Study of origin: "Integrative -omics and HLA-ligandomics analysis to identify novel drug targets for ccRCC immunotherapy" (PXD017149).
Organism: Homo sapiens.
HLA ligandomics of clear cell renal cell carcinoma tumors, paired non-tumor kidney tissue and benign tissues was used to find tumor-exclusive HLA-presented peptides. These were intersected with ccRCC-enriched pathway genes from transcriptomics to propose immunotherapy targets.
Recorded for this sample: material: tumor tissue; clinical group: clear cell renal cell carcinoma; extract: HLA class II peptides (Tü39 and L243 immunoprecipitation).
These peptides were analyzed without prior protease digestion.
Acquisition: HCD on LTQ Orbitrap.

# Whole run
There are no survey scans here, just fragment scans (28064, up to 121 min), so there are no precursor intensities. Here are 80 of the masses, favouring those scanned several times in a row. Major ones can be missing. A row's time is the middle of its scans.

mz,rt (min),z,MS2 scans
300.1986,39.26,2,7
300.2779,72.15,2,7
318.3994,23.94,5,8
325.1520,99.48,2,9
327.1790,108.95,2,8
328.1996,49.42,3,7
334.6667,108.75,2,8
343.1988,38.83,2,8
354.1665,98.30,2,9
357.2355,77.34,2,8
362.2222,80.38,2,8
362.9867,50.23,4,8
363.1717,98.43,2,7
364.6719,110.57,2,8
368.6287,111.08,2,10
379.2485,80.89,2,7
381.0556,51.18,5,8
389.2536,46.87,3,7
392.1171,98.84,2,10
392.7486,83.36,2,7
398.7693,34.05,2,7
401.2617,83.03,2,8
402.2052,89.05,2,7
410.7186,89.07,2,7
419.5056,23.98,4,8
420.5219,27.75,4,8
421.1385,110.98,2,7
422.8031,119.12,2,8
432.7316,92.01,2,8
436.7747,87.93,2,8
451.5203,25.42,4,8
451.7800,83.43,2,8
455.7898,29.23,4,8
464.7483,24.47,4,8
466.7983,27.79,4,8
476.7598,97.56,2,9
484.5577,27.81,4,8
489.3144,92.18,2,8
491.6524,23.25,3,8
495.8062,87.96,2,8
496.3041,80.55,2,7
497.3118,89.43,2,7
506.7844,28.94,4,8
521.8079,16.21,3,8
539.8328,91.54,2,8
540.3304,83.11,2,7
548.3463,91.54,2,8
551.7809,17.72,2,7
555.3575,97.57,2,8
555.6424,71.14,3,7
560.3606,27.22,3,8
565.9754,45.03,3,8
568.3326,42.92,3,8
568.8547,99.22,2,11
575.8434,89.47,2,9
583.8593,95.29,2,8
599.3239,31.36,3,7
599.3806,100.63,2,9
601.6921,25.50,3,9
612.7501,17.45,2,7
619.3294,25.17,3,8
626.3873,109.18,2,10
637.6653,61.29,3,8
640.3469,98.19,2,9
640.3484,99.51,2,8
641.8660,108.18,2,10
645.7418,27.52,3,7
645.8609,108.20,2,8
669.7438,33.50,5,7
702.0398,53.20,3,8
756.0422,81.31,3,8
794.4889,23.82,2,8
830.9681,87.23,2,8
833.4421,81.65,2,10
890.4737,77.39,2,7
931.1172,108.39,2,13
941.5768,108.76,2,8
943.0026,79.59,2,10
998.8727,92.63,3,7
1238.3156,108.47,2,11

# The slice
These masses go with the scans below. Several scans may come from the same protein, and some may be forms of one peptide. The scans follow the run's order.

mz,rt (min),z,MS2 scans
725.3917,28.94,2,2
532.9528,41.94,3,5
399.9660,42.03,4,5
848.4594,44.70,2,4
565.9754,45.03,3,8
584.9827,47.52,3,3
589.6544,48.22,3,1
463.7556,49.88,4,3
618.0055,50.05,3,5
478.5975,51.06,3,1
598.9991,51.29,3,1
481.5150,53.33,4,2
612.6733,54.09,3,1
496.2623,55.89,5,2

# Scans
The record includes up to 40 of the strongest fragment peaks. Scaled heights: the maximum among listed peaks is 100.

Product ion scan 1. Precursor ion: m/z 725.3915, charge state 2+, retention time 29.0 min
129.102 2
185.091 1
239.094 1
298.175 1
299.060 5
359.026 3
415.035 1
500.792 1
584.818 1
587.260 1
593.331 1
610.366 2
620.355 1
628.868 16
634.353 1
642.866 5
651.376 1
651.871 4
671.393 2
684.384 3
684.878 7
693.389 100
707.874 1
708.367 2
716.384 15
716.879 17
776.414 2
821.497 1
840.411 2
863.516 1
Proposed sequence: PSIVGRPRHQGVM(+15.99)
P(correct): 99%
Other candidates: n/a
Labelled peaks: 693.389 (parent-64^2+), 716.879 (parent-17^2+), 716.384 (parent-18^2+), 642.866 (b12^2+), 610.366 (b6), 776.414 (y7-64), 840.411 (y7), 587.260 (y5), 584.818 (b11-17^2+), 863.516 (b8), 298.175 (b3), 500.792 (b9^2+), 634.353 (b12-17^2+), 593.331 (b11^2+), 185.091 (b2)

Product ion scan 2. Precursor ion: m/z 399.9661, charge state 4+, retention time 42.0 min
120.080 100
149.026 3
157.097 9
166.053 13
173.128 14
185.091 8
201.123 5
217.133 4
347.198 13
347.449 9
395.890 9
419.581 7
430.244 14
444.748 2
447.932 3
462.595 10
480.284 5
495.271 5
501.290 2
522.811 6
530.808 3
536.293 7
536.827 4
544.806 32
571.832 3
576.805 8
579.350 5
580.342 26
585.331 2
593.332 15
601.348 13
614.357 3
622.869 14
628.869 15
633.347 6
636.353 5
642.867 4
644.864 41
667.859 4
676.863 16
Proposed sequence: FPSIVGRPRHQGVM(+15.99)
P(correct): 90%
Other candidates: n/a
Labelled peaks: 120.080 (immonium F), 644.864 (y12-64^2+), 544.806 (y10-64^2+), 676.863 (y12^2+), 601.348 (y11-64^2+), 166.053 (y1), 576.805 (y10^2+), 633.347 (y11^2+), 201.123 (y2-64), 217.133 (a2), 667.859 (y12-18^2+)

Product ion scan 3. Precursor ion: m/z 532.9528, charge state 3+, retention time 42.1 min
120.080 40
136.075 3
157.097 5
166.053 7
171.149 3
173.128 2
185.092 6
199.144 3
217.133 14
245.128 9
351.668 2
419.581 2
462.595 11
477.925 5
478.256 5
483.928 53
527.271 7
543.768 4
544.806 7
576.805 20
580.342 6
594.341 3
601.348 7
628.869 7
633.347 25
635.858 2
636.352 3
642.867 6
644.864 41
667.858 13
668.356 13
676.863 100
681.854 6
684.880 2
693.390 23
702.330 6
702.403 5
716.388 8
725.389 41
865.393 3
Same neutral mass as scan 2, in a different charge state and at about the same time. Shared peaks include scan 2's y1, y10^2+, y11^2+ and y12^2+.
Proposed sequence: FPSIVGRPRHQGVM(+15.99)
P(correct): 90%
Other candidates: n/a
Labelled peaks: 676.863 (y12^2+), 483.928 (y13^3+), 644.864 (y12-64^2+), 725.389 (y13^2+), 120.080 (immonium F), 633.347 (y11^2+), 693.390 (y13-64^2+), 576.805 (y10^2+), 217.133 (a2), 668.356 (y12-17^2+), 667.858 (y12-18^2+), 245.128 (b2), 716.388 (y13-18^2+), 527.271 (y9^2+), 166.053 (y1), 601.348 (y11-64^2+), 544.806 (y10-64^2+), 185.092 (internal PS), 157.097 (internal VG)

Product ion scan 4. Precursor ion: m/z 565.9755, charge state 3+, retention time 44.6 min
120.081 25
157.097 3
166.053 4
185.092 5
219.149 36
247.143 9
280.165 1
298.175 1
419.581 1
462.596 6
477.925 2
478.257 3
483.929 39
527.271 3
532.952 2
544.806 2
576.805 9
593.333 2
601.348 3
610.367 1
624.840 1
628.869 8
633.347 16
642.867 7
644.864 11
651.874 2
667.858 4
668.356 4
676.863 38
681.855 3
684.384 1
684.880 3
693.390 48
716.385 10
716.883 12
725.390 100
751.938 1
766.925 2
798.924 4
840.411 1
Relative to scan 3, the neutral mass is about 99.07 Da heavier. The peaks in common include scan 3's y1, y9^2+, y10^2+, y11^2+, y12^2+, y13^2+ and y13^3+.
Proposed sequence: VFPSIVGRPRHQGVM(+15.99)
P(correct): 99%
Other candidates: n/a
Labelled peaks: 725.390 (y13^2+), 693.390 (y13-64^2+), 483.929 (y13^3+), 676.863 (y12^2+), 219.149 (a2), 120.081 (immonium F), 633.347 (y11^2+), 716.883 (y13-17^2+), 644.864 (y12-64^2+), 716.385 (y13-18^2+), 576.805 (y10^2+), 247.143 (b2), 185.092 (internal PS), 668.356 (y12-17^2+), 166.053 (y1), 667.858 (y12-18^2+), 798.924 (y14^2+), 601.348 (y11-64^2+), 157.097 (internal VG), 527.271 (y9^2+), 544.806 (y10-64^2+), 532.952 (y14^3+), 766.925 (y14-64^2+), 298.175 (internal PSI), 280.165 (internal PSI-18), 840.411 (y7), 610.367 (internal PSIVGR), 624.840 (y11-17^2+)

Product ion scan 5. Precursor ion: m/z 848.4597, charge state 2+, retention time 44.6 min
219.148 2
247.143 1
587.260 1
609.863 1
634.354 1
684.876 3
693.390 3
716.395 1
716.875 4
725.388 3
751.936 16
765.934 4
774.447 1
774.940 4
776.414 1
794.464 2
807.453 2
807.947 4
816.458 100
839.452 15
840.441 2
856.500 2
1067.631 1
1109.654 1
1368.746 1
Against scan 1, this peptide measures about 246.14 Da heavier. The peaks in common include scan 1's y5. Moved by the same mass, divided by the ion's charge: that scan's b6 to 856.500 (b8 here), b8 to 1109.654 (b10 here), b11^2+ to 716.395 (b13^2+ here), b12^2+ to 765.934 (b14^2+ here).
Proposed sequence: VFPSIVGRPRHQGVM(+15.99)
P(correct): 90%
Other candidates: n/a
Labelled peaks: 816.458 (parent-64^2+), 839.452 (parent-18^2+), 716.875 (y13-17^2+), 765.934 (b14^2+), 693.390 (y13-64^2+), 725.388 (y13^2+), 219.148 (a2), 856.500 (b8), 776.414 (y7-64), 1109.654 (b10), 587.260 (y5), 716.395 (b13^2+), 247.143 (b2)

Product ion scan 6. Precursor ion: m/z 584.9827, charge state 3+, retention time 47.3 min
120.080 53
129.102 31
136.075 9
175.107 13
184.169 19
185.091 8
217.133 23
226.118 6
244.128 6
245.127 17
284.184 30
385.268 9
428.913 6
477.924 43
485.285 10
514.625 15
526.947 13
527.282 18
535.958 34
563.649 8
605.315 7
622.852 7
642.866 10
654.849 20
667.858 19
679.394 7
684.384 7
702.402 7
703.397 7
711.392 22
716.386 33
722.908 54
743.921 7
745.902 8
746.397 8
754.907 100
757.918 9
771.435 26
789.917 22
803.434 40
Relative to scan 3, this peptide measures about 156.09 Da heavier. Recurring here: scan 3's b2. Shifted by that mass, divided by the ion's charge: that scan's y9^2+ to 605.315 (y11^2+ here), y10^2+ to 654.849 (y12^2+ here), y11^2+ to 711.392 (y13^2+ here), y12^2+ to 754.907 (y14^2+ here), y13^2+ to 803.434 (y15^2+ here).
Proposed sequence: FPSIVGRPRHQGVM(+15.99)VG
P(correct): 90%
Other candidates: n/a
Labelled peaks: 754.907 (y14^2+), 722.908 (y14-64^2+), 120.080 (immonium F), 803.434 (y15^2+), 535.958 (y15^3+), 771.435 (y15-64^2+), 217.133 (a2), 711.392 (y13^2+), 789.917 (b14^2+), 654.849 (y12^2+), 245.127 (b2), 175.107 (y2), 746.397 (y14-17^2+), 563.649 (parent-64^3+), 185.091 (internal PS), 745.902 (y14-18^2+), 622.852 (y12-64^2+), 679.394 (y13-64^2+), 605.315 (y11^2+)

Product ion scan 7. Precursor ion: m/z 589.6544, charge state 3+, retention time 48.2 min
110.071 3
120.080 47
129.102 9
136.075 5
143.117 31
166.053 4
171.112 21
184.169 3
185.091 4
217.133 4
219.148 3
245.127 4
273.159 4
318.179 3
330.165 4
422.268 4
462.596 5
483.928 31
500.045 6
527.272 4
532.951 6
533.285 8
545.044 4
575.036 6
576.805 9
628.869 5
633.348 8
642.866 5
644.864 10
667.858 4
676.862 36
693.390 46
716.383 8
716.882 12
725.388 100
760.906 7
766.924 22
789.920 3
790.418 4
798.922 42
Against scan 4, the neutral mass is about 71.04 Da heavier. The peaks in common include scan 4's y9^2+, y10^2+, y11^2+, y12^2+, y13^2+, y13^3+, y14^2+ and y14^3+. Shifted by that mass: scan 4's b2 to 318.179 (b3 here).
Proposed sequence: AVFPSIVGRPRHQGVM(+15.99)
P(correct): 90%
Other candidates: n/a
Labelled peaks: 725.388 (y13^2+), 120.080 (immonium F), 693.390 (y13-64^2+), 798.922 (y14^2+), 676.862 (y12^2+), 143.117 (a2), 483.928 (y13^3+), 766.924 (y14-64^2+), 171.112 (b2), 716.882 (y13-17^2+), 644.864 (y12-64^2+), 576.805 (y10^2+), 716.383 (y13-18^2+), 633.348 (y11^2+), 533.285 (y14^3+ M+1), 532.951 (y14^3+), 790.418 (y14-18^2+ M+1), 667.858 (y12-18^2+), 217.133 (internal FP-28), 527.272 (y9^2+), 185.091 (internal PS), 166.053 (y1), 245.127 (internal FP), 110.071 (immonium H), 318.179 (b3), 789.920 (y14-18^2+)

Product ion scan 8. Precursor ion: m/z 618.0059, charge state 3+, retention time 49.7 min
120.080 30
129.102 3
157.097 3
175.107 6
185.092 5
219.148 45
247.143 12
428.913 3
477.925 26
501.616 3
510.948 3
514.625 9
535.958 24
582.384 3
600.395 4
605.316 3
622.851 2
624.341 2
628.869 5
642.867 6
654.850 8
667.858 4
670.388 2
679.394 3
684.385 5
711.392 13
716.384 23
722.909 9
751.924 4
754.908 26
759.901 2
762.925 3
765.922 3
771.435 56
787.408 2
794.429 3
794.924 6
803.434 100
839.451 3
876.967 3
Relative to scan 6, this peptide measures about 99.07 Da heavier. The peaks in common include scan 6's y2, y11^2+, y12^2+, y13^2+, y14^2+, y15^2+ and y15^3+. Moved by the same mass, divided by the ion's charge: scan 6's b14^2+ to 839.451 (b15^2+ here).
Proposed sequence: VFPSIVGRPRHQGVM(+15.99)VG
P(correct): 99%
Other candidates: n/a
Labelled peaks: 803.434 (y15^2+), 771.435 (y15-64^2+), 219.148 (a2), 120.080 (immonium F), 754.908 (y14^2+), 535.958 (y15^3+), 711.392 (y13^2+), 247.143 (b2), 722.909 (y14-64^2+), 654.850 (y12^2+), 794.924 (y15-17^2+), 175.107 (y2), 185.092 (internal PS), 679.394 (y13-64^2+), 157.097 (y2-18), 794.429 (y15-18^2+), 876.967 (y16^2+), 839.451 (b15^2+), 605.316 (y11^2+), 622.851 (y12-64^2+)

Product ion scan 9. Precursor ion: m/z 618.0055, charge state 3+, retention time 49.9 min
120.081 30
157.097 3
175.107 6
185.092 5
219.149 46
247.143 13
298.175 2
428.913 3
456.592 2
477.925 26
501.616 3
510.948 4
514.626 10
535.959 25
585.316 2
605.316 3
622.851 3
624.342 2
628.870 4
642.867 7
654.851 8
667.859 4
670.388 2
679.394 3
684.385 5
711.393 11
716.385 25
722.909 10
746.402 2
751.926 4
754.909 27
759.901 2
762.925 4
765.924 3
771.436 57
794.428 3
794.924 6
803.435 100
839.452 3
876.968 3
Same precursor as scan 8 and at about the same time. Shared peaks include scan 8's y2, y11^2+, y12^2+, y13^2+, y14^2+, y15^2+, y15^3+ and y16^2+.
Proposed sequence: VFPSIVGRPRHQGVM(+15.99)VG
P(correct): 99%
Other candidates: n/a
Labelled peaks: 803.435 (y15^2+), 771.436 (y15-64^2+), 219.149 (a2), 120.081 (immonium F), 754.909 (y14^2+), 535.959 (y15^3+), 247.143 (b2), 711.393 (y13^2+), 722.909 (y14-64^2+), 654.851 (y12^2+), 794.924 (y15-17^2+), 175.107 (y2), 185.092 (internal PS), 679.394 (y13-64^2+), 839.452 (b15^2+), 794.428 (y15-18^2+), 605.316 (y11^2+), 157.097 (y2-18), 876.968 (y16^2+), 622.851 (y12-64^2+), 746.402 (y14-17^2+), 298.175 (internal PSI)

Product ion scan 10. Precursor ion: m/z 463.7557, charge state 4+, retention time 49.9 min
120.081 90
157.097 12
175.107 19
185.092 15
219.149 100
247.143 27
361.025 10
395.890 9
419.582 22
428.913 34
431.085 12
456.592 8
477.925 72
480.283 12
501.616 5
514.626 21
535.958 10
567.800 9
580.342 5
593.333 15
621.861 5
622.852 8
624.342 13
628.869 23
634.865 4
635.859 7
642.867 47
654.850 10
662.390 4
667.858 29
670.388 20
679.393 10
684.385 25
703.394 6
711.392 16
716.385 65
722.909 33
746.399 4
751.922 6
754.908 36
The same neutral mass as scan 9, at another charge and at about the same time. Recurring here: that scan's b2, y2, y12^2+, y13^2+, y14^2+ and y15^3+.
Proposed sequence: VFPSIVGRPRHQGVM(+15.99)VG
P(correct): 90%
Other candidates: n/a
Labelled peaks: 219.149 (a2), 120.081 (immonium F), 754.908 (y14^2+), 722.909 (y14-64^2+), 247.143 (b2), 175.107 (y2), 711.392 (y13^2+), 157.097 (y2-18), 679.393 (y13-64^2+), 654.850 (y12^2+), 535.958 (y15^3+), 622.852 (y12-64^2+), 746.399 (y14-17^2+)

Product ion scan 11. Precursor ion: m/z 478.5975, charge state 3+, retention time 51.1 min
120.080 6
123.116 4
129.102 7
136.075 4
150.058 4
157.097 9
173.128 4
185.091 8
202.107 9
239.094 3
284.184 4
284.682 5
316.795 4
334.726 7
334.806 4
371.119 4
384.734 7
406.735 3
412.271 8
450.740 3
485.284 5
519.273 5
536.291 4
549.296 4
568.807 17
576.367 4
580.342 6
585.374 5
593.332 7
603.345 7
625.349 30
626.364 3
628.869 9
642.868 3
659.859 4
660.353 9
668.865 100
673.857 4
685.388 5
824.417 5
Relative to scan 1, the neutral mass is about 16.00 Da lighter. The peaks in common include scan 1's b2, b11^2+ and b12^2+. Moved by the same mass: scan 1's y7 to 824.417.
Proposed sequence: PSIVGRPRHQGVM
P(correct): 99%
Other candidates: n/a
Labelled peaks: 668.865 (y12^2+), 625.349 (y11^2+), 568.807 (y10^2+), 157.097 (a2), 660.353 (y12-17^2+), 185.091 (b2), 593.332 (b11^2+), 519.273 (y9^2+), 824.417 (y7), 150.058 (y1), 659.859 (y12-18^2+), 642.868 (b12^2+)

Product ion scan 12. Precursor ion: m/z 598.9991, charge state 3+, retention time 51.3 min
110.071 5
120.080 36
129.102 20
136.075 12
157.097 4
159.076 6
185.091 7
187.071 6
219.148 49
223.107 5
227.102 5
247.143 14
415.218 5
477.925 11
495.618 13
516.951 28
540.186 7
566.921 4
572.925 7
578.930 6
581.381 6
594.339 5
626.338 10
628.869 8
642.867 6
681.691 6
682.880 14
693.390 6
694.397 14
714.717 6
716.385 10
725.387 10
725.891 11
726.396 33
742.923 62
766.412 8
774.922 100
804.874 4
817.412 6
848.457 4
Compared with scan 10, the neutral mass is about 57.02 Da lighter. Shared peaks include scan 10's b2. Moved by the same mass, divided by the ion's charge: scan 10's y12^2+ to 626.338 (y11^2+ here), y13^2+ to 682.880 (y12^2+ here), y14^2+ to 726.396 (y13^2+ here), y15^3+ to 516.951 (y14^3+ here).
Proposed sequence: VFPSIVGRPRHQGVM(+15.99)V
P(correct): 90%
Other candidates: n/a
Labelled peaks: 774.922 (y14^2+), 742.923 (y14-64^2+), 219.148 (a2), 120.080 (immonium F), 726.396 (y13^2+), 516.951 (y14^3+), 129.102 (internal VG-28), 247.143 (b2), 694.397 (y13-64^2+), 682.880 (y12^2+), 626.338 (y11^2+), 766.412 (y14-17^2+), 185.091 (internal PS), 110.071 (immonium H), 594.339 (y11-64^2+), 157.097 (internal VG), 848.457 (y15^2+)

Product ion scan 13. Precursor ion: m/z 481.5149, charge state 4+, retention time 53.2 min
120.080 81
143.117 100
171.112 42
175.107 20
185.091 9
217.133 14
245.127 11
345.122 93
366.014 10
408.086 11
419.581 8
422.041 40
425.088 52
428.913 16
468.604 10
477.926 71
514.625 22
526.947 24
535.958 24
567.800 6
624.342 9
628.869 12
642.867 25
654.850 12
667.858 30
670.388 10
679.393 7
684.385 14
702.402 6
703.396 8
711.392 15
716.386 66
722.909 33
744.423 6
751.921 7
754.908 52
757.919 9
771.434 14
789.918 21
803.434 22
Compared with scan 8, the neutral mass is about 71.03 Da heavier. Recurring here: that scan's y2, y12^2+, y13^2+, y14^2+, y15^2+ and y15^3+.
Proposed sequence: AVFPSIVGRPRHQGVM(+15.99)VG
P(correct): 90%
Other candidates: n/a
Labelled peaks: 143.117 (a2), 120.080 (immonium F), 754.908 (y14^2+), 171.112 (b2), 722.909 (y14-64^2+), 535.958 (y15^3+), 803.434 (y15^2+), 175.107 (y2), 711.392 (y13^2+), 771.434 (b8), 654.850 (y12^2+), 751.921 (b14^2+), 679.393 (y13-64^2+)

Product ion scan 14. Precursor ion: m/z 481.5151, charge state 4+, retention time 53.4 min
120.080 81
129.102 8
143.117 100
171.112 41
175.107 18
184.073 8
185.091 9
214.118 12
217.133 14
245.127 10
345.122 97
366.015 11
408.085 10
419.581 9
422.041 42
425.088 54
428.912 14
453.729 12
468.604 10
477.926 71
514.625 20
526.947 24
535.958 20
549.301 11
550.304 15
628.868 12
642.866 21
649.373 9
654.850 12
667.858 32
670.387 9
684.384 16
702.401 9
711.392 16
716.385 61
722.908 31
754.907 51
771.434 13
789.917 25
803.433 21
Same precursor as scan 13 and at about the same time. Recurring here: scan 13's b2, b8, y2, y12^2+, y13^2+, y14^2+, y15^2+ and y15^3+.
Proposed sequence: AVFPSIVGRPRHQGVM(+15.99)VG
P(correct): 90%
Other candidates: n/a
Labelled peaks: 143.117 (a2), 120.080 (immonium F), 754.907 (y14^2+), 171.112 (b2), 722.908 (y14-64^2+), 803.433 (y15^2+), 535.958 (y15^3+), 175.107 (y2), 711.392 (y13^2+), 771.434 (b8), 654.850 (y12^2+)

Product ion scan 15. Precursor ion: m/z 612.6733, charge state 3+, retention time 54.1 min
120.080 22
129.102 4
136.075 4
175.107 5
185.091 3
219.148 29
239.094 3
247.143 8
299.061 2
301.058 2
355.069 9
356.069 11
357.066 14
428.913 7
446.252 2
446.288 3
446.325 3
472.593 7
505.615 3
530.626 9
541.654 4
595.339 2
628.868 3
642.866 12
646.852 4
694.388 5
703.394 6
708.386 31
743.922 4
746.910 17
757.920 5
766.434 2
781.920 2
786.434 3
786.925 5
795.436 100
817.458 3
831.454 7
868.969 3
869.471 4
Compared with scan 10, the neutral mass is about 16.00 Da lighter. The peaks in common include that scan's b2 and y2. Shifted by that mass, divided by the ion's charge: that scan's y12^2+ to 646.852, y13^2+ to 703.394, y14^2+ to 746.910, y15^3+ to 530.626.
Proposed sequence: VFPSIVGRPRHQGVMVG
P(correct): 90%
Other candidates: n/a
Labelled peaks: 795.436 (y15^2+), 219.148 (a2), 120.080 (immonium F), 746.910 (y14^2+), 530.626 (y15^3+), 247.143 (b2), 831.454 (b15^2+), 703.394 (y13^2+), 786.925 (y15-17^2+), 175.107 (y2), 646.852 (y12^2+), 869.471 (y16^2+ M+1), 868.969 (y16^2+), 185.091 (internal PS), 786.434 (y15-18^2+)

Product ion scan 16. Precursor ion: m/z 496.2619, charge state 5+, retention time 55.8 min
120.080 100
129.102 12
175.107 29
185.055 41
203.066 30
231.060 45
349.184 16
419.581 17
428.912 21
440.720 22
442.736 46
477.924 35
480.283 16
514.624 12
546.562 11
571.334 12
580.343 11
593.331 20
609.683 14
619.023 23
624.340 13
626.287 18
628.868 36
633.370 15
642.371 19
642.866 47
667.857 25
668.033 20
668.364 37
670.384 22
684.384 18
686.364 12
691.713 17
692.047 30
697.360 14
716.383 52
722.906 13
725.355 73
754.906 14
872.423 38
Compared with scan 14, this peptide measures about 554.24 Da heavier. Shared peaks include that scan's y2 and y14^2+. Shifted by that mass: that scan's b2 to 725.355 (b7 here).
Proposed sequence: DDAPRAVFPSIVGRPRHQGVM(+15.99)VG
P(correct): 90%
Other candidates: n/a
Labelled peaks: 120.080 (immonium F), 725.355 (b7), 231.060 (b2), 872.423 (b8), 203.066 (a2), 175.107 (y2), 626.287 (b6), 697.360 (a7), 754.906 (y14^2+), 722.906 (y14-64^2+), 571.334 (internal PRAVF), 686.364 (b19^3+)

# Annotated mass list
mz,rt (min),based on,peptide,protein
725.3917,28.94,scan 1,PSIVGRPRHQGVM(+15.99),ACTG1 (or a close relative)
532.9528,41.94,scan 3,FPSIVGRPRHQGVM(+15.99),ACTG1 (or a close relative)
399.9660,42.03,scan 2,FPSIVGRPRHQGVM(+15.99),ACTG1 (or a close relative)
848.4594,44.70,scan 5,VFPSIVGRPRHQGVM(+15.99),ACTG1 (or a close relative)
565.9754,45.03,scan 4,VFPSIVGRPRHQGVM(+15.99),ACTG1 (or a close relative)
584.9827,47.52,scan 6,FPSIVGRPRHQGVM(+15.99)VG,ACTG1 (or a close relative)
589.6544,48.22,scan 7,AVFPSIVGRPRHQGVM(+15.99),ACTG1 (or a close relative)
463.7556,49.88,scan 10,VFPSIVGRPRHQGVM(+15.99)VG,ACTG1 (or a close relative)
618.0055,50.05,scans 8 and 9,VFPSIVGRPRHQGVM(+15.99)VG,ACTG1 (or a close relative)
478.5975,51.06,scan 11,PSIVGRPRHQGVM,ACTG1 (or a close relative)
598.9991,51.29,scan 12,VFPSIVGRPRHQGVM(+15.99)V,ACTG1 (or a close relative)
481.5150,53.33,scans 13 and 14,AVFPSIVGRPRHQGVM(+15.99)VG,ACTG1 (or a close relative)
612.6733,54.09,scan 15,VFPSIVGRPRHQGVMVG,ACTG1 (or a close relative)
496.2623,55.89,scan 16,DDAPRAVFPSIVGRPRHQGVM(+15.99)VG,ACTG1 (or a close relative)

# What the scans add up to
- Scans 1, 2, 3, 4, 5, 6, 7, 8, 9, 10, 11, 12, 13, 14, 15 and 16: 9 peptides of Actin, cytoplasmic 2 (ACTG1, P63261). These scans cover residues 24-46 of its 375 residues. Each could also come from a close relative.